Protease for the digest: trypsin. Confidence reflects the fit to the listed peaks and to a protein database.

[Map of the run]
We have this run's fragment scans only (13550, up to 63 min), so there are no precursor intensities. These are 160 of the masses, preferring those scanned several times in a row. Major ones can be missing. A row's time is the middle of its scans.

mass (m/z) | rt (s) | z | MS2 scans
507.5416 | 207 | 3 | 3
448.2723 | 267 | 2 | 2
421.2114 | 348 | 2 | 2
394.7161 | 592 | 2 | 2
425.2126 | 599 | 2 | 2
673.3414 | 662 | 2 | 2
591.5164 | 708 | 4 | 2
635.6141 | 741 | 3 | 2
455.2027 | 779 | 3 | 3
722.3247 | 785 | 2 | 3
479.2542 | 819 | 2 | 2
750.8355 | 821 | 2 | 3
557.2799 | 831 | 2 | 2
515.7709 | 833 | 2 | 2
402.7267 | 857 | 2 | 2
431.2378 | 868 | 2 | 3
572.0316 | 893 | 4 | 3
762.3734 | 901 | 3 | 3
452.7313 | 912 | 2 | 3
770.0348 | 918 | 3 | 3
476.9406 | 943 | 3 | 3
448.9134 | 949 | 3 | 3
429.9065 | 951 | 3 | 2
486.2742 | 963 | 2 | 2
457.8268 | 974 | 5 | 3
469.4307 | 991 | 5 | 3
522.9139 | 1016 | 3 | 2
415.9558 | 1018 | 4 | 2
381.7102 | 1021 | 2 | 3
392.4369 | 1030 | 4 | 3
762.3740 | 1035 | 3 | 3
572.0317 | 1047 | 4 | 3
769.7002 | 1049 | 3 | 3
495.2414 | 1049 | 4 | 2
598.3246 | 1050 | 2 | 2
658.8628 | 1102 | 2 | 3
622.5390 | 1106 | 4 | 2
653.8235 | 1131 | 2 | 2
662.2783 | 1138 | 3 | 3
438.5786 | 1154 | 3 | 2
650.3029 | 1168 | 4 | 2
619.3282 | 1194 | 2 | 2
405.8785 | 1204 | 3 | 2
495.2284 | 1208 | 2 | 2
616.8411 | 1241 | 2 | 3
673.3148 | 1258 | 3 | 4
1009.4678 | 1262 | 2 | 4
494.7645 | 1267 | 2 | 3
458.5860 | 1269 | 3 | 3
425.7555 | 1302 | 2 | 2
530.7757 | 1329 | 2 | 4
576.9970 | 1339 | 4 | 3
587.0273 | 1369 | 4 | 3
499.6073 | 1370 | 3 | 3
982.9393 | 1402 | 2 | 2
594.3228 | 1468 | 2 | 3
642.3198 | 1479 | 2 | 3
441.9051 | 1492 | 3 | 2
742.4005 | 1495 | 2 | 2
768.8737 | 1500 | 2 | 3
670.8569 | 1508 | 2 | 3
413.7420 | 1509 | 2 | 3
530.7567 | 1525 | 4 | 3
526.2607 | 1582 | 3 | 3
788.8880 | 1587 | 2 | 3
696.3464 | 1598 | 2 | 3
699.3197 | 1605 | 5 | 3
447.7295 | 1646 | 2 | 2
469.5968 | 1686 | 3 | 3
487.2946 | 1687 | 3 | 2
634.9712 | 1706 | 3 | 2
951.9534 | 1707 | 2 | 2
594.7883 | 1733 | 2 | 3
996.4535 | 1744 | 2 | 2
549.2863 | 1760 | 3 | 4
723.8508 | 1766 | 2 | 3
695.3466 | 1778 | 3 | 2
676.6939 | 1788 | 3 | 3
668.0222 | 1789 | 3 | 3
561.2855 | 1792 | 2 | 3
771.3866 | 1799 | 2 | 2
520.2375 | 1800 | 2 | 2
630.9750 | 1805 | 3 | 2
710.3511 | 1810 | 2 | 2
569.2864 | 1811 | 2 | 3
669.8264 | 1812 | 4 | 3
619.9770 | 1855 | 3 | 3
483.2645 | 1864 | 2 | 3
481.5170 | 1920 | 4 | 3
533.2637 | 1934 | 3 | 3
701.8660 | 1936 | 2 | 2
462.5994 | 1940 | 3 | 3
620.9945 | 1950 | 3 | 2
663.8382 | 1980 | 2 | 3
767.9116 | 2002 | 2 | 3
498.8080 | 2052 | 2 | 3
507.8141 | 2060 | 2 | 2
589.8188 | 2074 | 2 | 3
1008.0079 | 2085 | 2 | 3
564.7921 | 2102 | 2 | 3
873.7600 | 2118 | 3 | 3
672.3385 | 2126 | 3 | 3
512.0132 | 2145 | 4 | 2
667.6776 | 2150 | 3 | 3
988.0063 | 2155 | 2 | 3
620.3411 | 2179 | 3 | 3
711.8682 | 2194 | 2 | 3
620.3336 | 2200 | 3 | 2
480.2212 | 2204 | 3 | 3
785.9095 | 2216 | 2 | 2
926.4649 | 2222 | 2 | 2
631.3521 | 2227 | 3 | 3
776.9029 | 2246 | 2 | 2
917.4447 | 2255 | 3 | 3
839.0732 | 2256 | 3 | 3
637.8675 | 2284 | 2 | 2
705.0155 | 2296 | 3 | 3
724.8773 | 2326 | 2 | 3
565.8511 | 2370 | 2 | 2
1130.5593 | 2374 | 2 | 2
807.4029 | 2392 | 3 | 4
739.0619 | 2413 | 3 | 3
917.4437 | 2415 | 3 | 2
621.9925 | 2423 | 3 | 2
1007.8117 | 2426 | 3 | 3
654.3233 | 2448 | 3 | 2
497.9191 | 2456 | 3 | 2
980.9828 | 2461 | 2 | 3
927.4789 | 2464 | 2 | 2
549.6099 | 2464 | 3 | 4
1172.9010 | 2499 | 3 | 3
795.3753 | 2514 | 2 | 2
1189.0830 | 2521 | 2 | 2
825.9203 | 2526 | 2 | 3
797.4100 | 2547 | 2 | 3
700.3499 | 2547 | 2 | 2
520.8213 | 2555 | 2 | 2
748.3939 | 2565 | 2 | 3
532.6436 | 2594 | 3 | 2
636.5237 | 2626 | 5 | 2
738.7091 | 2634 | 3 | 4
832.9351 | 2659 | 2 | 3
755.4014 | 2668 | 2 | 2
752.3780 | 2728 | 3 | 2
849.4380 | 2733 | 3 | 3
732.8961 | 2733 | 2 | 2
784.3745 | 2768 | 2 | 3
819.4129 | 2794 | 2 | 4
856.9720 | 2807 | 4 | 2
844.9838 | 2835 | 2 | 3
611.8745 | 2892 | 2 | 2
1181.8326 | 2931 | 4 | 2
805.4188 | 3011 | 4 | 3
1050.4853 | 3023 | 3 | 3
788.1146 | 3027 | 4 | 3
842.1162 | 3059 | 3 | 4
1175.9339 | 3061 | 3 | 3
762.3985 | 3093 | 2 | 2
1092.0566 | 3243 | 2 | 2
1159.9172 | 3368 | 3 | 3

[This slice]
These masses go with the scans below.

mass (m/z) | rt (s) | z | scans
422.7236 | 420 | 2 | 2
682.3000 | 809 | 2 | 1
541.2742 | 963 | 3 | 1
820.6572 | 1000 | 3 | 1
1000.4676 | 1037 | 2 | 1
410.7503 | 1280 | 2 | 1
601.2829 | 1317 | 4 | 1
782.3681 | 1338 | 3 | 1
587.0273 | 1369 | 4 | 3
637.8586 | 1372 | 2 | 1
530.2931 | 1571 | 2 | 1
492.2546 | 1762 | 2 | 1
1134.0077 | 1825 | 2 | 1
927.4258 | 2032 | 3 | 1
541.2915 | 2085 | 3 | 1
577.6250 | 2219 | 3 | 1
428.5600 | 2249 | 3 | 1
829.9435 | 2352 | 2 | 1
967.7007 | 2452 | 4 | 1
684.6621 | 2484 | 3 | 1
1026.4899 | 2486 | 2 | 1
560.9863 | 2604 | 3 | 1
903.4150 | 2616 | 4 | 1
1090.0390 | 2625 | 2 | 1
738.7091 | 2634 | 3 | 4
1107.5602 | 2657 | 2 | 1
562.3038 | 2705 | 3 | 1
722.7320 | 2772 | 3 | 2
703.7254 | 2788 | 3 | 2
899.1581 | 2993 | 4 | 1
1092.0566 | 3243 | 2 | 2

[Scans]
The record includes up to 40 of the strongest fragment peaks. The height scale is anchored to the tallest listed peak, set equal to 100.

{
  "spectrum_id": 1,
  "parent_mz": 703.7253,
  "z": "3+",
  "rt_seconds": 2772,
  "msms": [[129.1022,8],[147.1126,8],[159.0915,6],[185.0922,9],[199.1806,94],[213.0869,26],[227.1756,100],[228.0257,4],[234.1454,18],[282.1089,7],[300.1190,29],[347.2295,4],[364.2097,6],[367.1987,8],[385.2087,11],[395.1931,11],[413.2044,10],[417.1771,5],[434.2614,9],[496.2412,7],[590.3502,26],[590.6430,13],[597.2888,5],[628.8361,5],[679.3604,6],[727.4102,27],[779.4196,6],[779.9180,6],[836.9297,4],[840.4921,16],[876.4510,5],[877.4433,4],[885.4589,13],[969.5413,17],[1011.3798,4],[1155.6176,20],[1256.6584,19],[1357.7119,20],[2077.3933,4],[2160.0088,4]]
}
Fragment assignments:
ion	m/z
y1 +K	147.11
y2 +S	234.15
y3 +L	347.23
y4 +S	434.26
y6 +GV	590.35
y7 +H	727.41
y7^2	364.21
y8 +I	840.49
y9 +E	969.54
y10 +W	1155.62
y11 +T	1256.66
y11^2	628.84
y12 +T	1357.71
y12^2	679.36
y14^2 +SL	779.42
y15^2 +D	836.93
y16^2 +P	885.46
y16^3	590.64
b2 +LL	227.18
y1-H2O	129.10
y16-H2O^2	876.45
b14-H2O^2	779.92
a2	199.18
internal-PD-CO	185.09
internal-PD	213.09
internal-PDS-H2O	282.11
internal-PDS	300.12
internal-LPDS	413.20
internal-TWE	417.18
imm. W	159.09
Matches: {"LLLPDSLTTWEIHGVSLSK": "very high"}

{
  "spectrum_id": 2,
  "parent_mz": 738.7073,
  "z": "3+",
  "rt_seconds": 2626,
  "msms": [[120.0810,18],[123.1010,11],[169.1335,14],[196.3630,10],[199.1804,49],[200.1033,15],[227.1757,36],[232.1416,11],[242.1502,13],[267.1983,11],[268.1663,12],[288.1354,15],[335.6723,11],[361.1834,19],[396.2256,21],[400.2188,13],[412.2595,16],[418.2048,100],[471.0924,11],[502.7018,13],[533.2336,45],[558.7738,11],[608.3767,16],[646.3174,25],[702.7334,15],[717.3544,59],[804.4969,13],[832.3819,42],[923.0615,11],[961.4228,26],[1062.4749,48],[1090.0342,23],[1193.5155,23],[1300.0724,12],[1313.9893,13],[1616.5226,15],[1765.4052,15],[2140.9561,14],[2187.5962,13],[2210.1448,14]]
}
Fragment assignments:
ion	m/z
y2 +E(cam)R	361.18
y3 +G	418.20
y4 +D	533.23
y5 +I	646.32
y6 +A	717.35
y7 +D	832.38
y8 +E	961.42
y9 +T	1062.47
y10 +M	1193.52
b2 +IL	227.18
b6-H2O	608.38
b8-H2O	804.50
a2	199.18
internal-AQ	200.10
internal-LQ	242.15
internal-PVA	268.17
internal-PVAQ	396.23
internal-LQGT	400.22
internal-LLQG	412.26
Matches: {"ILLQGTPVAQMTEDAIDGE(cam)R": "low", "ILLQGTPVAQMTEDAID(cam)GER": "very low"}
The doubt is over which residue is modified.

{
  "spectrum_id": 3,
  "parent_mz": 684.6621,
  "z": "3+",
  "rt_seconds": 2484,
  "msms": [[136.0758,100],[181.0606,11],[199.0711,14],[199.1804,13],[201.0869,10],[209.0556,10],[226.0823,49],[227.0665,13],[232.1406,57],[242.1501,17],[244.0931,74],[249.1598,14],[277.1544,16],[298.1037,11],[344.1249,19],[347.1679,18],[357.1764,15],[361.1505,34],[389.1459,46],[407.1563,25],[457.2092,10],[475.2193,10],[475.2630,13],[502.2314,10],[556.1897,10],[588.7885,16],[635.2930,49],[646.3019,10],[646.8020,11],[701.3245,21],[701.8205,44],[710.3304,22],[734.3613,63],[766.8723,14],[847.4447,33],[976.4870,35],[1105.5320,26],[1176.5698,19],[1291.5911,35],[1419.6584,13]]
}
Fragment assignments:
ion	m/z
y2 +GR	232.14
y3 +D	347.17
y4 +K	475.26
y5 +C(cam)	635.29
y6 +V	734.36
y7 +I	847.44
y8 +E	976.49
y9 +E	1105.53
y10 +A	1176.57
y10^2	588.79
y11 +D	1291.59
y11^2	646.30
y12 +Q	1419.66
y12^2	710.33
y13^2 +I	766.87
b2 +EN	244.09
b3 +Y	407.16
y12-H2O^2	701.32
y12-NH3^2	701.82
b2-H2O	226.08
b2-NH3	227.07
b3-H2O	389.15
b4-H2O	502.23
internal-AE	201.09
internal-IQ	242.15
internal-YL-CO	249.16
internal-YL	277.15
internal-IQD	357.18
imm. Y	136.08
y11^2+i	646.80
Matches: {"ENYLIQDAEEIVC(cam)KDGR": "very high"}

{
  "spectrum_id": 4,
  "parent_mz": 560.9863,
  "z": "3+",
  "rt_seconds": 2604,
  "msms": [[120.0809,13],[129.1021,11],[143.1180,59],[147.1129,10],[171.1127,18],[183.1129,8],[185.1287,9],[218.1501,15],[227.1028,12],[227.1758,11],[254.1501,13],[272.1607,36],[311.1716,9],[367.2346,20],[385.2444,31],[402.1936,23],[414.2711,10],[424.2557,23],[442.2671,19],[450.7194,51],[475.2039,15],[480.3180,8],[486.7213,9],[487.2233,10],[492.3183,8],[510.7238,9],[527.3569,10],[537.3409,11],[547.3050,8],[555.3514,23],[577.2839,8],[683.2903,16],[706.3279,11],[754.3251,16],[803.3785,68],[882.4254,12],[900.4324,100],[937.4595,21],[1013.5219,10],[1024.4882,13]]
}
Fragment assignments:
ion	m/z
y1 +K	147.11
y2 +A	218.15
y5 +TEE	577.28
y6 +E	706.33
y7 +P	803.38
y7^2	402.19
y8 +P	900.43
y8^2	450.72
y9 +L	1013.52
b2 +GI	171.11
b5 +ISA	442.27
b6 +L	555.35
y1-H2O	129.10
y8-H2O	882.43
b5-H2O	424.26
b6-H2O	537.34
a2	143.12
a5	414.27
a6	527.36
internal-AL	185.13
internal-PE	227.10
internal-II	227.18
internal-ISA-H2O	254.15
internal-ISA	272.16
internal-IISA	385.24
internal-PPETEE	683.29
Matches: {"GIISALLLPPETEEAK": "very high"}

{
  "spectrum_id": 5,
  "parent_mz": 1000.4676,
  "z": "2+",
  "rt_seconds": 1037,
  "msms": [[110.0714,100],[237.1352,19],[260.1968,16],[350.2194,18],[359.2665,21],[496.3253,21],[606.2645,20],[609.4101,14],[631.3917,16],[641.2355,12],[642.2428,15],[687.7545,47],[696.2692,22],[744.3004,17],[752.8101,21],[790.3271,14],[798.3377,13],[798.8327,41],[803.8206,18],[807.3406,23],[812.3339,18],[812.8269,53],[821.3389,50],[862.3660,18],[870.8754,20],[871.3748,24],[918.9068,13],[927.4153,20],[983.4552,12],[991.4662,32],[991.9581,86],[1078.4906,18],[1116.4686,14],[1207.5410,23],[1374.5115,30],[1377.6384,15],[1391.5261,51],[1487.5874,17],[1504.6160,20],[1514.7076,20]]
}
Fragment assignments:
ion	m/z
y2 +LK	260.20
y3 +V	359.27
y4 +H	496.33
y5 +I	609.41
y9	1078.49
y10 +E	1207.54
y12 +AV	1377.64
y13 +H	1514.71
b10	1116.47
b12 +C(cam)D	1391.53
b12^2	696.27
b13 +I	1504.62
b13^2	752.81
b14^2 +H	821.34
b15^2 +V	870.88
b16^2 +L	927.42
b5-NH3	606.26
b12-NH3	1374.51
b12-NH3^2	687.75
b13-NH3	1487.59
b13-NH3^2	744.30
b14-H2O^2	812.33
b14-NH3^2	812.83
b15-NH3^2	862.37
b16-NH3^2	918.91
parent-H2O^2	991.47
parent-NH3^2	991.96
internal-HV	237.14
internal-IHV	350.22
imm. H	110.07
b15^2+i	871.37
Matches: {"QQTQHAVEGDC(cam)DIHVLK with a sodium ion in place of a proton (+21.982 Da); the site is not settled": "high"}

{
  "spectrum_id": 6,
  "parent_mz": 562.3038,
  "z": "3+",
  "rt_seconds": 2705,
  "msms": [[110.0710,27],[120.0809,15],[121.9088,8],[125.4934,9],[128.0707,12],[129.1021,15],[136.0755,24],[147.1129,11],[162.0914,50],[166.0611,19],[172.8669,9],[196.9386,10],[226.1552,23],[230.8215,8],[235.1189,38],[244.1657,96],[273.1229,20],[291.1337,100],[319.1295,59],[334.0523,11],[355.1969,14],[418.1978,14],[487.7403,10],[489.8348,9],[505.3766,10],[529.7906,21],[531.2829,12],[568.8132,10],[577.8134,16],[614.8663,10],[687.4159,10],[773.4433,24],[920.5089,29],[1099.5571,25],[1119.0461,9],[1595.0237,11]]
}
Fragment assignments:
ion	m/z
y1 +K	147.11
y2 +P	244.17
y7	773.44
y8 +F	920.51
y10^2 +PH	577.81
b2 +(+26)-EY	319.13
b3 +V	418.20
b4 +L	531.28
y1-H2O	129.10
y2-H2O	226.16
y3-H2O	355.20
y10-H2O^2	568.81
a1	128.07
a2	291.13
internal-PH	235.12
imm. H	110.07
imm. F	120.08
imm. Y	136.08
Matches: {"(+26)-EYVLPHFSISIEPK": "high"}

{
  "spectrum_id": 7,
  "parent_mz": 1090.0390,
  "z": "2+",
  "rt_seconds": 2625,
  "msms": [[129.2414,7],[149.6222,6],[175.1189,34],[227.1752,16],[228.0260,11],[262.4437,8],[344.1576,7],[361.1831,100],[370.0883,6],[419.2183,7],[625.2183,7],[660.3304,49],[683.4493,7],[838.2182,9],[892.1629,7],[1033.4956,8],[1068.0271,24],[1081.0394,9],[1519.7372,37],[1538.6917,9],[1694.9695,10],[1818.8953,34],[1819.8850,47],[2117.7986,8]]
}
Fragment assignments:
ion	m/z
y1 +R	175.12
y3 +GE	361.18
y6 +AID	660.33
y19^2	1033.50
b2 +IL	227.18
b14	1519.74
b17 +AID	1818.90
y3-NH3	344.16
parent-H2O^2	1081.04
b17+i	1819.89
Matches: {"ILLQGTPVAQMTEDAIDGER with a sodium ion in place of a proton (+21.982 Da); the site is not settled": "low"}

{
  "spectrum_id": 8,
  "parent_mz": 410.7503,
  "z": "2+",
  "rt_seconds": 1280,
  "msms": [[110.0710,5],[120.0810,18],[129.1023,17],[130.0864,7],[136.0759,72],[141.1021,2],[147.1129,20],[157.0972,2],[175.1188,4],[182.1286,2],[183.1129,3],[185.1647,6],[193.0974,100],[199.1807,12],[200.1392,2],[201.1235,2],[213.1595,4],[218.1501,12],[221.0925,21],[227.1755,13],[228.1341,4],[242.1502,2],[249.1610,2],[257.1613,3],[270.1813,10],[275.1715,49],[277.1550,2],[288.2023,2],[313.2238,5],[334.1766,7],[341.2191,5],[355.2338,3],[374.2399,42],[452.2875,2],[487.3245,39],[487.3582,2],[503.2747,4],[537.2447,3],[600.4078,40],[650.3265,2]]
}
Fragment assignments:
ion	m/z
y1 +K	147.11
y2 +A	218.15
y3 +G	275.17
y4 +V	374.24
y5 +L	487.32
y6 +I	600.41
b2 +GY	221.09
b3 +I	334.18
y1-H2O	129.10
y1-NH3	130.09
y2-H2O	200.14
y2-NH3	201.12
y3-H2O	257.16
a2	193.10
internal-VG	157.10
internal-LV-CO	185.16
internal-IL-CO	199.18
internal-LV	213.16
internal-IL	227.18
internal-VGA	228.13
internal-YI-CO	249.16
internal-LVG	270.18
internal-YI	277.16
internal-LVGA	341.22
imm. Y	136.08
Matches: {"GYILVGAK": "very high"}

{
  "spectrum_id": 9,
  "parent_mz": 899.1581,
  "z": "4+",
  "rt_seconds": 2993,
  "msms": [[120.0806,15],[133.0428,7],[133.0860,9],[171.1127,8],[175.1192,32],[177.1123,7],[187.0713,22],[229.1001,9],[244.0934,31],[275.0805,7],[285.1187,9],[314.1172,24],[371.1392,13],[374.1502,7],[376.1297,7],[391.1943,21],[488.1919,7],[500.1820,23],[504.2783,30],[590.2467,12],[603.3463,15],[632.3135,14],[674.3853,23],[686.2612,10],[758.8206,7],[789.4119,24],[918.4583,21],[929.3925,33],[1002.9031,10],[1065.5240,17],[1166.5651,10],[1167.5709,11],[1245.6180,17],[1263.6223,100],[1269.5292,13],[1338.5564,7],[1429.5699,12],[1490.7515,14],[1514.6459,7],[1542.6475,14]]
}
Fragment assignments:
ion	m/z
y1 +R	175.12
y3 +TD	391.19
y4 +L	504.28
y5 +V	603.35
y6 +A	674.39
y7 +D	789.41
y8 +E	918.46
y9 +F	1065.52
y10 +T	1166.57
y11 +P	1263.62
y11^2	632.31
y13 +NL	1490.75
b3 +C(pyrocam)LG	314.12
b4 +G	371.14
b5 +E	500.18
b6 +W	686.26
b8 +SR	929.39
b11 +PQD	1269.53
b12 +C(cam)	1429.57
b13 +I	1542.65
b17^2	1002.90
y11-H2O	1245.62
a2	229.10
a13	1514.65
internal-LG	171.11
internal-GE	187.07
internal-QD	244.09
internal-NC(cam)	275.08
internal-NC(cam)V	374.15
internal-TNC(cam)	376.13
internal-NC(cam)VN	488.19
internal-PTFED	590.25
imm. F	120.08
imm. C(cam)	133.04
y10+i	1167.57
Matches: {"C(pyrocam)LGGEWSRPQDC(cam)ISTNC(cam)VNLPTFEDAVLTDR": "moderate"}

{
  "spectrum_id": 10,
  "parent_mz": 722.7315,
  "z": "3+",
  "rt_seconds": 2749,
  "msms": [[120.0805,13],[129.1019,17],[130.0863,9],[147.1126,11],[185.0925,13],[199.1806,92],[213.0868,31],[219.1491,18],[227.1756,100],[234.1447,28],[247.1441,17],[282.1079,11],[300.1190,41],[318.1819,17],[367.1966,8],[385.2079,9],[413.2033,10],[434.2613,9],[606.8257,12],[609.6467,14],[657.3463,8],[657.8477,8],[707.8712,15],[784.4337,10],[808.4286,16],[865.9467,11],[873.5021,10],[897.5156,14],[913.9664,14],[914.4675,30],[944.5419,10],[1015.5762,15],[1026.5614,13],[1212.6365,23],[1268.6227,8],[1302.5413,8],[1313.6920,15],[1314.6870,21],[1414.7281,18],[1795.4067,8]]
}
Against scan 1, the neutral mass is about 57.02 Da heavier. Recurring here: scan 1's b2, y1, y2 and y4. Moved by the same mass: that scan's y7 to 784.43, y8 to 897.52, y9 to 1026.56, y10 to 1212.64, y11 to 1313.69.
Fragment assignments:
ion	m/z
y1 +K	147.11
y2 +S	234.14
y4 +SL	434.26
y7 +H(cam)GV	784.43
y8 +I	897.52
y9 +E	1026.56
y10 +W	1212.64
y10^2	606.83
y11 +T	1313.69
y11^2	657.35
y12 +T	1414.73
y12^2	707.87
y16^2	913.97
y16^3	609.65
b2 +LL	227.18
y1-H2O	129.10
y1-NH3	130.09
b14-H2O^2	808.43
a2	199.18
internal-PD-CO	185.09
internal-PD	213.09
internal-PDS-H2O	282.11
internal-PDS	300.12
internal-LPDS	413.20
y11^2+i	657.85
y16^2+i	914.47
y11+i	1314.69
Matches: {"LLLPDSLTTWEIH(cam)GVSLSK": "moderate"}

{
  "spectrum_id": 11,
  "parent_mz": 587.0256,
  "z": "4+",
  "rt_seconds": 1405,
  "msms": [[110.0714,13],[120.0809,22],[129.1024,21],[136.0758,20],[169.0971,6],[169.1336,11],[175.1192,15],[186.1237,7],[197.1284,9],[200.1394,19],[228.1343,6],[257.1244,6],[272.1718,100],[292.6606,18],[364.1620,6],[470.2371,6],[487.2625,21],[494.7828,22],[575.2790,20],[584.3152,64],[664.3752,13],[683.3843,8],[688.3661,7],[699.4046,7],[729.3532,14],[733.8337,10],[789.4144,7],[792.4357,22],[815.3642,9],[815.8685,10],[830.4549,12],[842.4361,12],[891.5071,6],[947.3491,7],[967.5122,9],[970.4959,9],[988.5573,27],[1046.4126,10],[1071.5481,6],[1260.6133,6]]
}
Fragment assignments:
ion	m/z
y1 +R	175.12
y4 +PSQ	487.26
y5 +P	584.32
y5^2	292.66
y6 +V	683.38
y7 +F	830.45
y8 +H	967.51
y12^2	733.83
y13^2 +Y	815.36
b4	470.24
a2	186.12
imm. H	110.07
imm. F	120.08
imm. Y	136.08
y13^2+i	815.87
Matches: {"VNQQFVYSC(cam)DHHFVPPSQR": "very high"}

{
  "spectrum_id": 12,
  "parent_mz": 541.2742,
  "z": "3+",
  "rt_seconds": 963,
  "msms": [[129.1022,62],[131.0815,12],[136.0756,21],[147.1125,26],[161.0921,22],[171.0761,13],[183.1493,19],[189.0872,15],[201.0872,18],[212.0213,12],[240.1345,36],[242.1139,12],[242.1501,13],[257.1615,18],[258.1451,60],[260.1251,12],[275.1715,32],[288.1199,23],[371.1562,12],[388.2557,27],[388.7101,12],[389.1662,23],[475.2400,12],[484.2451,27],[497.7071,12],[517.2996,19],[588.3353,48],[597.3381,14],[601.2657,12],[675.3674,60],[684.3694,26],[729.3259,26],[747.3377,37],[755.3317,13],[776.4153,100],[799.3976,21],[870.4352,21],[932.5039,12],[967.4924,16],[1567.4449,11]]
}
Fragment assignments:
ion	m/z
y1 +K	147.11
y2 +Q	275.17
y3 +I	388.26
y4 +E	517.30
y5 +A	588.34
y6 +S	675.37
y7 +T	776.42
y7^2	388.71
y9 +GV	932.50
b2 +EK	258.15
b7	747.34
y1-H2O	129.10
y2-H2O	257.16
b2-H2O	240.13
b5-H2O	601.27
b7-H2O	729.33
internal-TS-CO	161.09
internal-TS-H2O	171.08
internal-TS	189.09
internal-AE	201.09
internal-TSA-H2O	242.11
internal-IQ	242.15
internal-TSA	260.13
internal-SAE	288.12
internal-TSAE	389.17
Matches: {"EKMETAGVTSAEIQK": "very high"}

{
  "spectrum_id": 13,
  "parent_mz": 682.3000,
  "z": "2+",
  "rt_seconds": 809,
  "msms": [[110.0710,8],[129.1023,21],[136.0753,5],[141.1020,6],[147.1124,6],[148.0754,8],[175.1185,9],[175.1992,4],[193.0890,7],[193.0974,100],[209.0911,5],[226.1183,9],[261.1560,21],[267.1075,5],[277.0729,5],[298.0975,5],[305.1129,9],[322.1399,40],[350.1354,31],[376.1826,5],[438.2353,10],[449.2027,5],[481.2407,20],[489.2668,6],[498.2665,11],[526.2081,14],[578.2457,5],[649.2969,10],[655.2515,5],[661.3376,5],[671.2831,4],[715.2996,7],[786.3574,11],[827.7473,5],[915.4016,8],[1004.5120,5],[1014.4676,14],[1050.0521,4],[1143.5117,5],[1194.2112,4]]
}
Fragment assignments:
ion	m/z
y1 +K	147.11
y2 +N	261.16
y3 +D	376.18
y4 +L	489.27
y5 +C(cam)	649.30
y6 +H	786.36
y7 +E	915.40
y8 +V	1014.47
y9 +E	1143.51
b2 +(cam)-YE	350.14
b3 +V	449.20
b4 +E	578.25
b5 +H	715.30
y1-H2O	129.10
a1	193.10
a2	322.14
internal-EH	267.11
internal-HC(cam)	298.10
internal-VEHC(cam)	526.21
imm. H	110.07
imm. Y	136.08
Matches: {"(cam)-YEVEHC(cam)LDNK": "high"}

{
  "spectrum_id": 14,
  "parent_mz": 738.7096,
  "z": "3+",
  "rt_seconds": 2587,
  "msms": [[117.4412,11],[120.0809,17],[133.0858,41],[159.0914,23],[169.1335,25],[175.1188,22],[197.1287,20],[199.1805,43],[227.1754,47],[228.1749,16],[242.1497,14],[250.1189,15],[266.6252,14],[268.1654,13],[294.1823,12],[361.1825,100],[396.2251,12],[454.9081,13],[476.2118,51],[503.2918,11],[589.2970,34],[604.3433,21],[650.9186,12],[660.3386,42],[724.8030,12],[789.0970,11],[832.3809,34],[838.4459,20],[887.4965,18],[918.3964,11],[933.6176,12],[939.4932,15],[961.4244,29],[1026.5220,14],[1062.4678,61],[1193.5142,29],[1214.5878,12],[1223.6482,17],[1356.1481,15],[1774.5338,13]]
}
Fragment assignments:
ion	m/z
y1 +R	175.12
y3 +GE	361.18
y4 +D	476.21
y5 +I	589.30
y6 +A	660.34
y7 +D(cam)	832.38
y8 +E	961.42
y9 +T	1062.47
y10 +M	1193.51
b2 +IL	227.18
a2	199.18
internal-PV-CO	169.13
internal-PV	197.13
internal-LQ	242.15
internal-PVA	268.17
internal-PVAQ	396.23
Matches: {"ILLQGTPVAQMTED(cam)AIDGER": "moderate"}

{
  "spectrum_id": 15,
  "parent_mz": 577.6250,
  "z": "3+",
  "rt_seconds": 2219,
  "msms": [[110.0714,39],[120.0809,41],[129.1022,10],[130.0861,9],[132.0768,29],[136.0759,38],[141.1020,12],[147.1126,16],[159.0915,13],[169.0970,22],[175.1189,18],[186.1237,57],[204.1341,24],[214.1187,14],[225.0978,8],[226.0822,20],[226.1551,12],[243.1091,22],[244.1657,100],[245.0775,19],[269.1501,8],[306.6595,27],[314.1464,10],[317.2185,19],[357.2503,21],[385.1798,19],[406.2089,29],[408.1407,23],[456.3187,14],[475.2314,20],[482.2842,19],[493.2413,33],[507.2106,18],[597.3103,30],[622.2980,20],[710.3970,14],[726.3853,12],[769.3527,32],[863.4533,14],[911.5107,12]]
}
Fragment assignments:
ion	m/z
y1 +K	147.11
y2 +P	244.17
y3 +L	357.25
y4 +V	456.32
y7 +DEY	863.45
b2 +(+26)-IE	269.15
b3 +H	406.21
b4 +S	493.24
b6 +FE	769.35
b6^2	385.18
y1-H2O	129.10
y1-NH3	130.09
y2-H2O	226.16
b4-H2O	475.23
b5-H2O	622.30
internal-HS	225.10
internal-DE	245.08
internal-DEY	408.14
internal-VDEY	507.21
imm. H	110.07
imm. F	120.08
imm. Y	136.08
Matches: {"(+26)-IEHSFEVDEYVLPK": "high"}

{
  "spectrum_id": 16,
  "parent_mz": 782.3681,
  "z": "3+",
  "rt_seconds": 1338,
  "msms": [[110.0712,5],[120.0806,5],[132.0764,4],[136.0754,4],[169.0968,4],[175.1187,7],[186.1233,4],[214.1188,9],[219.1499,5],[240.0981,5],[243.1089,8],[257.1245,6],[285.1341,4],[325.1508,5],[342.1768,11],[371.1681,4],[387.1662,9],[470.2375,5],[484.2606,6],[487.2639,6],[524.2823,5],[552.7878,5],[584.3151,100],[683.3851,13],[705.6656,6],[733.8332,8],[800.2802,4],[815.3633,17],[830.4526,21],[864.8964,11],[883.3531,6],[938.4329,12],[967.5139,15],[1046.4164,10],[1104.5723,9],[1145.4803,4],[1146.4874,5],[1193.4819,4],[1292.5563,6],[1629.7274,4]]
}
Same neutral mass as scan 11, in a different charge state. The peaks in common include scan 11's y1, y4, y5, y6, y7, y8, y12^2 and y13^2.
Fragment assignments:
ion	m/z
y1 +R	175.12
y4 +PSQ	487.26
y5 +P	584.32
y6 +V	683.39
y7 +F	830.45
y8 +H	967.51
y8^2	484.26
y9 +H	1104.57
y9^2	552.79
y12^2 +SC(cam)D	733.83
y13 +Y	1629.73
y13^2	815.36
y14^2 +V	864.90
y15^2 +F	938.43
b2 +VN	214.12
b3 +Q	342.18
b4 +Q	470.24
b3-NH3	325.15
a2	186.12
internal-NQ	243.11
internal-QQ	257.12
internal-HF	285.13
internal-NQQ	371.17
imm. H	110.07
imm. F	120.08
imm. Y	136.08
Matches: {"VNQQFVYSC(cam)DHHFVPPSQR": "very high"}

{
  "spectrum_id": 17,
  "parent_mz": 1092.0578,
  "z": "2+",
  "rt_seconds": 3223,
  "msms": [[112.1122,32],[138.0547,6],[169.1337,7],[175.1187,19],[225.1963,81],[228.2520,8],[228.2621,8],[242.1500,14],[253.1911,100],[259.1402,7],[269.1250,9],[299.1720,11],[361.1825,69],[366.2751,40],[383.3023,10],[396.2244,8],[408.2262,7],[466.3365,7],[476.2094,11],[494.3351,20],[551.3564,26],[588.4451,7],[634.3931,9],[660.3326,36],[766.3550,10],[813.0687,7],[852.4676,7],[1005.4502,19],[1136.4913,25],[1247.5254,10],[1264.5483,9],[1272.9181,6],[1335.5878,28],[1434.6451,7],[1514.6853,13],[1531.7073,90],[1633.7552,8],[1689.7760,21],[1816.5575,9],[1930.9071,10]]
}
Fragment assignments:
ion	m/z
y1 +R	175.12
y3 +GE	361.18
y4 +D	476.21
y6 +AI	660.33
y9 +TED	1005.45
y10 +M	1136.49
y11 +Q	1264.55
y12 +A	1335.59
y13 +V	1434.65
y14 +P	1531.71
y14^2	766.36
y16 +GT	1689.78
y18 +LQ	1930.91
b2 +(+26)-IL	253.19
b3 +L	366.28
b4 +Q	494.34
b5 +G	551.36
y11-NH3	1247.53
y14-NH3	1514.69
b6-H2O	634.39
a1	112.11
a2	225.20
a4	466.34
internal-LQ	242.15
internal-LQG	299.17
internal-PVAQ	396.22
Matches: {"(+26)-ILLQGTPVAQMTEDAIDGER": "high"}

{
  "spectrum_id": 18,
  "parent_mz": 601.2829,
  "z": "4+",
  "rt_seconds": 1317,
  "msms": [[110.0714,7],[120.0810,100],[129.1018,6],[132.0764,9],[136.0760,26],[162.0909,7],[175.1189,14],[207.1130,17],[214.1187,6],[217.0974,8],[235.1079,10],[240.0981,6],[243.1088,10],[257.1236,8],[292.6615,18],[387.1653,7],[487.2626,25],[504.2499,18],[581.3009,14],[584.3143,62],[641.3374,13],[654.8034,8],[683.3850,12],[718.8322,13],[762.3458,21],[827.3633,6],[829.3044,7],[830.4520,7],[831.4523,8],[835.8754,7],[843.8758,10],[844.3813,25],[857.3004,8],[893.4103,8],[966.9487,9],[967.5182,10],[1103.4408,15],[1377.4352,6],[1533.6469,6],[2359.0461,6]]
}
Against scan 16, the neutral mass is about 57.02 Da heavier. The peaks in common include that scan's b2, y1, y4, y5, y6, y7 and y8. Moved by the same mass, divided by the ion's charge: scan 16's y9^2 to 581.30, y12^2 to 762.35, y13^2 to 843.88, y14^2 to 893.41, y15^2 to 966.95.
Fragment assignments:
ion	m/z
y1 +R	175.12
y4 +PSQ	487.26
y5 +P	584.31
y5^2	292.66
y6 +V	683.39
y7 +F	830.45
y8 +H	967.52
y9^2 +H(cam)	581.30
y11^2 +C(cam)D	718.83
y12^2 +S	762.35
y13^2 +Y	843.88
y14^2 +V	893.41
y15^2 +F	966.95
b2 +VN	214.12
internal-NQ	243.11
internal-QQ	257.12
imm. H	110.07
imm. F	120.08
imm. Y	136.08
Matches: {"VNQQFVYSC(cam)DH(cam)HFVPPSQR": "moderate", "VNQQFVYSC(cam)DHH(cam)FVPPSQR": "very low"}
The doubt is over which residue is modified.

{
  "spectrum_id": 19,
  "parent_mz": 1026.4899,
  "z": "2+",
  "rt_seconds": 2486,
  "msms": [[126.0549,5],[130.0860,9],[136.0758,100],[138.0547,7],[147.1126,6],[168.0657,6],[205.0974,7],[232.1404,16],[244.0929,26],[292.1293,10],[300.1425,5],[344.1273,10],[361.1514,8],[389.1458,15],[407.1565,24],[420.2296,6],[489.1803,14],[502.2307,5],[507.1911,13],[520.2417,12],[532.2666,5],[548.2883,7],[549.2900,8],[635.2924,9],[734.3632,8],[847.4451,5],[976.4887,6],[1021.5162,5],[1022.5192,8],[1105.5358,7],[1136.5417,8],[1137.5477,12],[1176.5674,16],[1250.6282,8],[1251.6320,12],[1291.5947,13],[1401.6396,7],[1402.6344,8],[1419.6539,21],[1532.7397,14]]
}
The same neutral mass as scan 3, in a different charge state and at about the same time. Shared peaks include that scan's y5, y6, y7, y8, y9, y10, y11 and y12.
Fragment assignments:
ion	m/z
y2 +GR	232.14
y5 +C(cam)KD	635.29
y6 +V	734.36
y7 +I	847.45
y8 +E	976.49
y9 +E	1105.54
y10 +A	1176.57
y11 +D	1291.59
y12 +Q	1419.65
y13 +I	1532.74
b2 +EN	244.09
b3 +Y	407.16
b4 +L	520.24
y12-H2O	1401.64
y12-NH3	1402.63
b3-H2O	389.15
b4-H2O	502.23
imm. Y	136.08
Matches: {"ENYLIQDAEEIVC(cam)KDGR": "very high"}

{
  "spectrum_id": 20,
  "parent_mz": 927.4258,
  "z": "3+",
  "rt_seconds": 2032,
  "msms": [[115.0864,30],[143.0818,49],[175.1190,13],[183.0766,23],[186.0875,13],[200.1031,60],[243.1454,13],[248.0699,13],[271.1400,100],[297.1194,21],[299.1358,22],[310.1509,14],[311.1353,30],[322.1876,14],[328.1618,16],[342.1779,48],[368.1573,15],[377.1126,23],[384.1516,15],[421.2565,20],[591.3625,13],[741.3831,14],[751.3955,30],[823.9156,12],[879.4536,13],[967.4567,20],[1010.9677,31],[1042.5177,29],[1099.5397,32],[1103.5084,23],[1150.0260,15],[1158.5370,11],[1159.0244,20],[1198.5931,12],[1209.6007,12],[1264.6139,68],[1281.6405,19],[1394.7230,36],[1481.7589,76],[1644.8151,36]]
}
Fragment assignments:
ion	m/z
y1 +R	175.12
y2 +F	322.19
y3 +V	421.26
y5 +GL	591.36
y6 +C(cam)	751.40
y7 +Q	879.45
y8 +Y	1042.52
y9 +G	1099.54
b2 +AA	143.08
b3 +Q	271.14
b4 +A	342.18
y16-H2O^2	1010.97
a2	115.09
a3	243.15
internal-QG	186.09
internal-AQ	200.10
internal-SC(cam)	248.07
internal-QAQ	328.16
internal-SC(cam)E	377.11
Matches: {"AAQAQGQSC(cam)EYSLM(cam)VGYQC(cam)GLVFR": "very low", "AAQAQGQSC(cam)E(cam)YSLMVGYQC(cam)GLVFR": "very low", "(cam)-AAQAQGQSC(cam)EYSLMVGYQC(cam)GLVFR": "very low"}
The doubt is over which residue is modified.

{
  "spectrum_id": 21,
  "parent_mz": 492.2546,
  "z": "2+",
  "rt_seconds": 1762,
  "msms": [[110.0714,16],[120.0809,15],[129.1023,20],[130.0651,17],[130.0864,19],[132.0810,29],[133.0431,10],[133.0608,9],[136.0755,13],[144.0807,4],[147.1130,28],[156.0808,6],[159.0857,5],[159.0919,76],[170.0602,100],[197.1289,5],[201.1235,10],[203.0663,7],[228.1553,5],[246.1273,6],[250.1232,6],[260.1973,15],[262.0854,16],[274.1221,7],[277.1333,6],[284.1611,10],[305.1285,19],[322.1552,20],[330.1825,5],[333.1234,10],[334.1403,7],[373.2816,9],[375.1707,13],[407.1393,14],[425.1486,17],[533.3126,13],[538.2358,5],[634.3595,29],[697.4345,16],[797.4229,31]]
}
Fragment assignments:
ion	m/z
y1 +K	147.11
y2 +L	260.20
y3 +I	373.28
y4 +C(cam)	533.31
y5 +T	634.36
y6 +Y	797.42
y1-H2O	129.10
y1-NH3	130.09
a2	322.16
internal-TC(cam)I	375.17
internal-YTC(cam)-H2O	407.14
internal-YTC(cam)	425.15
internal-YTC(cam)I	538.24
imm. C(cam)	133.04
imm. Y	136.08
imm. W	159.09
Matches: {"WYTC(cam)ILK": "very high"}

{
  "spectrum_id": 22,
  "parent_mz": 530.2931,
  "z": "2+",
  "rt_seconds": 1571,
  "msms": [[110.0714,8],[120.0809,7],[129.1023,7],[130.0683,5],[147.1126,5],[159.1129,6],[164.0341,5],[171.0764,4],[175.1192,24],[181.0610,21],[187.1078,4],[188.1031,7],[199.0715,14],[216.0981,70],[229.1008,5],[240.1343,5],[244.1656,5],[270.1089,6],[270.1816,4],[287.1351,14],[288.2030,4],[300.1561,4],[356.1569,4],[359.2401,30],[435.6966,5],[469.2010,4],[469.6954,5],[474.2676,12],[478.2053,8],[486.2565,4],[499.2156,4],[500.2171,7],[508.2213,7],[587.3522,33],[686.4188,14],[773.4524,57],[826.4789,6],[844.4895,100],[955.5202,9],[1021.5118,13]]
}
Fragment assignments:
ion	m/z
y1 +R	175.12
y2 +I	288.20
y3 +A	359.24
y4 +D	474.27
y5 +L	587.35
y6 +V	686.42
y7 +S	773.45
y8 +A	844.49
b2 +SQ	216.10
b3 +A	287.14
y8-H2O	826.48
y9-NH3	955.52
b2-NH3	199.07
b3-NH3	270.11
b4-H2O	356.16
a2	188.10
internal-SV-CO	159.11
internal-SV	187.11
internal-LDA	300.16
Matches: {"SQASVLDAIR": "very high"}

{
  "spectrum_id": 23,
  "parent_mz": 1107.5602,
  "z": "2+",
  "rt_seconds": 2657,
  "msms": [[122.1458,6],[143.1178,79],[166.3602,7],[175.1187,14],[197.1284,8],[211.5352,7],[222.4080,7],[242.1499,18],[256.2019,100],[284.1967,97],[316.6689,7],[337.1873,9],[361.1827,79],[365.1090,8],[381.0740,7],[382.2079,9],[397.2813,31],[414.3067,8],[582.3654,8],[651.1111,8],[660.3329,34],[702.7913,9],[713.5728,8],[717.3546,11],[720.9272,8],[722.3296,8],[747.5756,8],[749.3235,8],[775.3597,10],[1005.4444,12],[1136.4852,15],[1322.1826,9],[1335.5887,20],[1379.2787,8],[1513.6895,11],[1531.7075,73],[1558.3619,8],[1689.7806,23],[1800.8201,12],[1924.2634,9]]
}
Against scan 17, this peptide measures about 31.00 Da heavier. Shared peaks include scan 17's y1, y3, y6, y9, y10, y12, y14 and y16. Shifted by that mass: scan 17's b2 to 284.20, b3 to 397.28, b5 to 582.37.
Fragment assignments:
ion	m/z
y1 +R	175.12
y3 +GE	361.18
y6 +AID	660.33
y7 +D	775.36
y9 +TE	1005.44
y10 +M	1136.49
y12 +AQ	1335.59
y14 +PV	1531.71
y16 +GT	1689.78
b2 +(cam)-IL	284.20
b3 +L	397.28
b5 +QG	582.37
y14-H2O	1513.69
y17-NH3	1800.82
a1	143.12
a2	256.20
internal-PV	197.13
internal-LQ	242.15
Matches: {"(cam)-ILLQGTPVAQMTEDAIDGER": "moderate"}

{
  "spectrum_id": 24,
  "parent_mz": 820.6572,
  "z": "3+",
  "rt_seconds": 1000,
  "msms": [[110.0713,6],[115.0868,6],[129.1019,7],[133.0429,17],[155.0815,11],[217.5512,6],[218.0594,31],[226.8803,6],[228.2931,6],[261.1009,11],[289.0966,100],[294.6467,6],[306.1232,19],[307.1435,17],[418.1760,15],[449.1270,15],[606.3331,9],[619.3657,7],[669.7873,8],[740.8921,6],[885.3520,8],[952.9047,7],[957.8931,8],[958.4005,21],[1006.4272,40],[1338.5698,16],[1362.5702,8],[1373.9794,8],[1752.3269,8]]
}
Fragment assignments:
ion	m/z
y2 +C(cam)K	307.14
y11	1338.57
y11^2	669.79
y17^2	957.89
y18^2 +P	1006.43
b2 +C(cam)G	218.06
b3 +A	289.10
b4 +C(cam)	449.13
y1-H2O	129.10
y3-H2O	418.18
a1	133.04
a3	261.10
internal-PG	155.08
Matches: {"C(cam)GAC(cam)PPGYSGDGVEC(cam)KDVDEC(cam)K": "high"}

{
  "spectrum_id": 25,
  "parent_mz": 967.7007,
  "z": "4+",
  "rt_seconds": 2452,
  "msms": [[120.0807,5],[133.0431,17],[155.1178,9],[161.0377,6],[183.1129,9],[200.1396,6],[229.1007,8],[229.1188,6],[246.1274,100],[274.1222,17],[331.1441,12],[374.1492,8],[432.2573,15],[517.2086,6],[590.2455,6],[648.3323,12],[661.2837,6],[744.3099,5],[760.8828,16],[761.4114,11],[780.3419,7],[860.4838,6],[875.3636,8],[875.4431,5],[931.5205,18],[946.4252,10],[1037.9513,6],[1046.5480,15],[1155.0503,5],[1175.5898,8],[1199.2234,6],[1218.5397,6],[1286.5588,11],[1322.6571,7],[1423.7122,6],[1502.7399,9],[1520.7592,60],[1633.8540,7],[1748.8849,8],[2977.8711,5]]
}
Fragment assignments:
ion	m/z
y3 +REK	432.26
y5 +TD	648.33
y6 +L	761.41
y7 +V	860.48
y8 +A	931.52
y9 +D	1046.55
y10 +E	1175.59
y11 +F	1322.66
y12 +T	1423.71
y13 +P	1520.76
y13^2	760.88
y14 +L	1633.85
y20^2	1155.05
b2 +C(cam)L	274.12
b3 +G	331.14
b5 +GE	517.21
b8 +WSR	946.43
b11 +PQD	1286.56
b13^2 +C(cam)I	780.34
y13-H2O	1502.74
a1	133.04
a2	246.13
internal-NC(cam)V	374.15
internal-PTFED	590.25
internal-PTFEDA	661.28
imm. F	120.08
Matches: {"C(cam)LGGEWSRPQDC(cam)ISTNC(cam)VNLPTFEDAVLTDREK": "very high"}

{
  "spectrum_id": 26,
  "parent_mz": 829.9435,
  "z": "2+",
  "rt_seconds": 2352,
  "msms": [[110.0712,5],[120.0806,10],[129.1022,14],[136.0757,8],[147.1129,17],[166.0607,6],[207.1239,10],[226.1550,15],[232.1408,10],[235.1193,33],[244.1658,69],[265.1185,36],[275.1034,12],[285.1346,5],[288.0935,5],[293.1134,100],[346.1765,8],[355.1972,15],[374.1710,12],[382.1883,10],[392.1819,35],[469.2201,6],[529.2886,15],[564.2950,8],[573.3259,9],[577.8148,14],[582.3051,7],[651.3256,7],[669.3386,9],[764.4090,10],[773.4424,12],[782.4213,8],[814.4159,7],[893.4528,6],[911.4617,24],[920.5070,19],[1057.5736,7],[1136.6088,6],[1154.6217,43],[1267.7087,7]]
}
Compared with scan 6, the neutral mass is about 26.02 Da lighter. Shared peaks include that scan's y1, y2, y7, y8 and y10^2. Moved by the same mass: that scan's b2 to 293.11, b3 to 392.18.
Fragment assignments:
ion	m/z
y1 +K	147.11
y2 +P	244.17
y5 +SIE	573.33
y7 +SI	773.44
y8 +F	920.51
y9 +H	1057.57
y9^2	529.29
y10 +P	1154.62
y10^2	577.81
y11 +L	1267.71
b2 +EY	293.11
b3 +V	392.18
y1-H2O	129.10
y2-H2O	226.16
y3-H2O	355.20
y10-H2O	1136.61
b2-H2O	275.10
b3-H2O	374.17
a2	265.12
internal-PH-CO	207.12
internal-PH	235.12
internal-HF	285.13
internal-PHF	382.19
internal-PHFS	469.22
internal-PHFSI	582.31
internal-PHFSIS	669.34
imm. H	110.07
imm. F	120.08
imm. Y	136.08
Matches: {"EYVLPHFSISIEPK": "very high"}

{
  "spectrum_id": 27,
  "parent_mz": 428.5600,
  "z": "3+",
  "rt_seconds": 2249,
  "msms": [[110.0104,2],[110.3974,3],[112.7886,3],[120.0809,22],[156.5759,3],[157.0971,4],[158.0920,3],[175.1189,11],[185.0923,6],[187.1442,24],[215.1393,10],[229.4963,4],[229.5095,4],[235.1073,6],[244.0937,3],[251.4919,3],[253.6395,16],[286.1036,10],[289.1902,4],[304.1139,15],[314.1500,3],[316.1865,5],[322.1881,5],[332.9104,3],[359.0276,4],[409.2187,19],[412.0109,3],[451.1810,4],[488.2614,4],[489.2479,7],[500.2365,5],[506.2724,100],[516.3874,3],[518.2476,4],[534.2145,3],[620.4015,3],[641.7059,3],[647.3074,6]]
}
Fragment assignments:
ion	m/z
y1 +R	175.12
y2 +F	322.19
y3 +S	409.22
y4 +P	506.27
y4^2	253.64
b2 +TI	215.14
b3 +T	316.19
b5 +SD	518.25
y1-NH3	158.09
y4-H2O	488.26
y4-NH3	489.25
b5-H2O	500.24
b6-H2O	647.31
a2	187.14
internal-PS-CO	157.10
internal-PS	185.09
internal-SF	235.11
internal-TSD-H2O	286.10
internal-TSD	304.11
internal-TSDF	451.18
imm. F	120.08
Matches: {"TITSDFIPSFR": "very high"}

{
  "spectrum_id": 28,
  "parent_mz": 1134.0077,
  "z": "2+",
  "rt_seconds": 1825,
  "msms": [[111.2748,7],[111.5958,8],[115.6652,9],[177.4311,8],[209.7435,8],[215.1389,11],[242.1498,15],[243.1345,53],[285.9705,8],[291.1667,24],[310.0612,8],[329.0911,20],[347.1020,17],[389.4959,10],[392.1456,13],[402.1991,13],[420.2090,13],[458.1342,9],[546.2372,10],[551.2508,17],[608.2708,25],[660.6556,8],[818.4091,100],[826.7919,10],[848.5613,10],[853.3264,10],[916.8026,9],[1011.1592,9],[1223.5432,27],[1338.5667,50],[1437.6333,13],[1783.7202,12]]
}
Fragment assignments:
ion	m/z
y3 +SGK	291.17
y4 +E	420.21
y5 +M	551.25
y6 +G	608.27
y8 +PL	818.41
y12	1223.54
y13 +N(deam)	1338.57
y14 +V	1437.63
y17 +GC(cam)E	1783.72
b2 +LE	243.13
y4-H2O	402.20
a2	215.14
internal-LQ	242.15
internal-GC(cam)E-H2O	329.09
internal-GC(cam)E	347.10
Matches: {"LELQGC(cam)EVN(deam)GC(cam)STPLGMESGK": "very high"}

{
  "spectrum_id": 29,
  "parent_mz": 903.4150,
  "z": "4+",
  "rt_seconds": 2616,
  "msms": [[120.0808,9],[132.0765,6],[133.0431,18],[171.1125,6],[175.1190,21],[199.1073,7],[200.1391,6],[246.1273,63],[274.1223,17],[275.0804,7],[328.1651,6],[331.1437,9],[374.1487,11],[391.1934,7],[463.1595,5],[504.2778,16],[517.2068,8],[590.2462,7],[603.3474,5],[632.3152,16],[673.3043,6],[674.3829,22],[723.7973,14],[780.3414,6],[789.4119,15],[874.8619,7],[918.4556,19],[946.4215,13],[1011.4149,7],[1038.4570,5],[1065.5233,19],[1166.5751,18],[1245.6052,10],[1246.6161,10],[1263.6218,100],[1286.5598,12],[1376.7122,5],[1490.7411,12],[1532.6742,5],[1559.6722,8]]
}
Compared with scan 25, this peptide measures about 257.14 Da lighter. The peaks in common include that scan's b2, b3, b5, b8, b11 and b13^2. Moved by the same mass: scan 25's y3 to 175.12 (y1 here), y5 to 391.19 (y3 here), y6 to 504.28 (y4 here), y7 to 603.35 (y5 here), y8 to 674.38 (y6 here).
Fragment assignments:
ion	m/z
y1 +R	175.12
y3 +TD	391.19
y4 +L	504.28
y5 +V	603.35
y6 +A	674.38
y7 +D	789.41
y8 +E	918.46
y9 +F	1065.52
y10 +T	1166.58
y11 +P	1263.62
y11^2	632.32
y12 +L	1376.71
y13 +N	1490.74
b2 +C(cam)L	274.12
b3 +G	331.14
b5 +GE	517.21
b8 +WSR	946.42
b11 +PQD	1286.56
b12^2 +C(cam)	723.80
b13 +I	1559.67
b13^2	780.34
b17^2	1011.41
y11-H2O	1245.61
a1	133.04
a2	246.13
internal-LG	171.11
internal-PT	199.11
internal-NC(cam)	275.08
internal-NC(cam)V	374.15
internal-STNC(cam)	463.16
internal-PTFED	590.25
imm. F	120.08
y11-H2O+i	1246.62
Matches: {"C(cam)LGGEWSRPQDC(cam)ISTNC(cam)VNLPTFEDAVLTDR": "very high"}

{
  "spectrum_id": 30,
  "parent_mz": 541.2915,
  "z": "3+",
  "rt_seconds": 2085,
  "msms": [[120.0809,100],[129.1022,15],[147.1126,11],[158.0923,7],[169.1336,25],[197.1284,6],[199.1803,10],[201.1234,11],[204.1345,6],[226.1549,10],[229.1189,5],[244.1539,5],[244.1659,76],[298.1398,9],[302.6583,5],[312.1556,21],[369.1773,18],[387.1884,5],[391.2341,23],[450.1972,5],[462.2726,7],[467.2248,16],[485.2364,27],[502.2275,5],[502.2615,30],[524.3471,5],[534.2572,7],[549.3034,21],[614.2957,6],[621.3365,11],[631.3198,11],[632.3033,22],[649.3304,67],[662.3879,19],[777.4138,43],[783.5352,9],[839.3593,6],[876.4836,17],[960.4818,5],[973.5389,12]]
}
Fragment assignments:
ion	m/z
y1 +K	147.11
y2 +P	244.17
y3 +F	391.23
y4 +A	462.27
y5 +S	549.30
y6 +L	662.39
y7 +D	777.41
y8 +V	876.48
y9 +P	973.54
b5	502.26
b6 +F	649.33
b9 +PVD	960.48
y1-H2O	129.10
y2-H2O	226.15
b5-NH3	485.24
b6-H2O	631.32
b6-NH3	632.30
a6	621.34
internal-PV-CO	169.13
internal-PV	197.13
internal-LS	201.12
internal-DL	229.12
internal-PVD	312.16
internal-DLSA	387.19
internal-TSNF	450.20
imm. F	120.08
Matches: {"KATSNFPVDLSAFPK": "very high"}

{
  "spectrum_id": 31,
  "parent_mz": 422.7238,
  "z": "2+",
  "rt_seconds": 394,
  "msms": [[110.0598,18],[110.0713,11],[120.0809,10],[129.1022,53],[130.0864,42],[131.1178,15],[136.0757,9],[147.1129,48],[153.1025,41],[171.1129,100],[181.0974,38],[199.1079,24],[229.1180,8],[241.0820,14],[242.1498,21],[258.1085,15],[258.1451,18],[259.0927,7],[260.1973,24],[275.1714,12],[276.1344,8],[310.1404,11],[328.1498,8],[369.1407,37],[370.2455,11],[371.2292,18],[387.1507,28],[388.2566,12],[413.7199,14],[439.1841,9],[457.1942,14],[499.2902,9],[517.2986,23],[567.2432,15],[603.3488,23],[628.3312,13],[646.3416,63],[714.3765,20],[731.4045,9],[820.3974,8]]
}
Fragment assignments:
ion	m/z
y1 +K	147.11
y2 +Q	275.17
y3 +L	388.26
y4 +E	517.30
y5 +E	646.34
b2 +TP	199.11
b3 +E	328.15
b4 +E	457.19
y1-H2O	129.10
y1-NH3	130.09
y2-NH3	258.15
y3-H2O	370.25
y3-NH3	371.23
y4-H2O	499.29
y5-H2O	628.33
b2-H2O	181.10
b3-H2O	310.14
b4-H2O	439.18
a2	171.11
parent-H2O^2	413.72
internal-EE-H2O	241.08
internal-LQ	242.15
internal-EE	259.09
Matches: {"TPEELQK": "low", "TPEEIQK": "low"}
Mass alone cannot separate the I and L versions.

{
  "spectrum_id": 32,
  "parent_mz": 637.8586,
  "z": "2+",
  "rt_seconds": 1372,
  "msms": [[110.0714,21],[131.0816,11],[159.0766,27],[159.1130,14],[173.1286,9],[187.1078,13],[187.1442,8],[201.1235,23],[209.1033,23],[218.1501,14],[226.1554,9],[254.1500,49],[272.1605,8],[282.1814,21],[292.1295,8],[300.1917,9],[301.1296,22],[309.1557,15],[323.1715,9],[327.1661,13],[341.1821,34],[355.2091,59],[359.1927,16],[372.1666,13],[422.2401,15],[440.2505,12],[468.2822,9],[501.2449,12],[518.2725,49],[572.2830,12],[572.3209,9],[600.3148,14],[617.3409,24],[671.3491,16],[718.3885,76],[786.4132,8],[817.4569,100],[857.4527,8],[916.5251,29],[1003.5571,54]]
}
Fragment assignments:
ion	m/z
y2 +AK	218.15
y3 +H	355.21
y4 +Y	518.27
y5 +V	617.34
y6 +T	718.39
y7 +V	817.46
y8 +V	916.53
y9 +S	1003.56
b2 +GT	159.08
b3 +L	272.16
b4 +S	359.19
y2-NH3	201.12
y4-NH3	501.24
y5-NH3	600.31
b3-H2O	254.15
b4-H2O	341.18
b5-H2O	440.25
a2	131.08
internal-SV-CO	159.11
internal-SV	187.11
internal-HA	209.10
internal-LSV-H2O	282.18
internal-LSV	300.19
internal-YH	301.13
internal-YHA	372.17
imm. H	110.07
Matches: {"GTLSVVTVYHAK": "very high"}

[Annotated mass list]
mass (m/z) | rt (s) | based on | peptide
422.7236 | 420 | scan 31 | TPEELQK (I or L uncertain)
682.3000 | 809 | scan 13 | (cam)-YEVEHC(cam)LDNK
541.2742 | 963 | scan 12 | EKMETAGVTSAEIQK
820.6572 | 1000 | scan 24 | C(cam)GAC(cam)PPGYSGDGVEC(cam)KDVDEC(cam)K
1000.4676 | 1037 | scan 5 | QQTQHAVEGDC(cam)DIHVLK + a sodium ion in place of a proton (+21.982 Da) (site open)
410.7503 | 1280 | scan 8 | GYILVGAK
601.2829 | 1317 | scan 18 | VNQQFVYSC(cam)DH(cam)HFVPPSQR (site uncertain)
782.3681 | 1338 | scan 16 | VNQQFVYSC(cam)DHHFVPPSQR
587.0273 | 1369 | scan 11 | VNQQFVYSC(cam)DHHFVPPSQR
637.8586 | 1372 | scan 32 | GTLSVVTVYHAK
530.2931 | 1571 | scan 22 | SQASVLDAIR
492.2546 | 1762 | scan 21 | WYTC(cam)ILK
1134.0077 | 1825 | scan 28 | LELQGC(cam)EVN(deam)GC(cam)STPLGMESGK
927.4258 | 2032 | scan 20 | AAQAQGQSC(cam)EYSLM(cam)VGYQC(cam)GLVFR (only a guess)
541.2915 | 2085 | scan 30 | KATSNFPVDLSAFPK
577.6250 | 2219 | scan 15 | (+26)-IEHSFEVDEYVLPK
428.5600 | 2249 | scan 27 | TITSDFIPSFR
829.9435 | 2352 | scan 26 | EYVLPHFSISIEPK
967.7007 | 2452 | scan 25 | C(cam)LGGEWSRPQDC(cam)ISTNC(cam)VNLPTFEDAVLTDREK
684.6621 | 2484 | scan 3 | ENYLIQDAEEIVC(cam)KDGR
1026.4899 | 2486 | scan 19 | ENYLIQDAEEIVC(cam)KDGR
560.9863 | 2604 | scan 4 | GIISALLLPPETEEAK
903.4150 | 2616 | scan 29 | C(cam)LGGEWSRPQDC(cam)ISTNC(cam)VNLPTFEDAVLTDR
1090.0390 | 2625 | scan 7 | ILLQGTPVAQMTEDAIDGER + a sodium ion in place of a proton (+21.982 Da) (site open) (only a guess)
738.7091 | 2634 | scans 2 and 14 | ILLQGTPVAQMTED(cam)AIDGER (uncertain)
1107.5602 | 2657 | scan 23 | (cam)-ILLQGTPVAQMTEDAIDGER (uncertain)
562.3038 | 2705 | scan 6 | (+26)-EYVLPHFSISIEPK
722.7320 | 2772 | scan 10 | LLLPDSLTTWEIH(cam)GVSLSK (uncertain)
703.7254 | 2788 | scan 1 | LLLPDSLTTWEIHGVSLSK
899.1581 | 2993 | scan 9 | C(pyrocam)LGGEWSRPQDC(cam)ISTNC(cam)VNLPTFEDAVLTDR (uncertain)
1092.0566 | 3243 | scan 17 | (+26)-ILLQGTPVAQMTEDAIDGER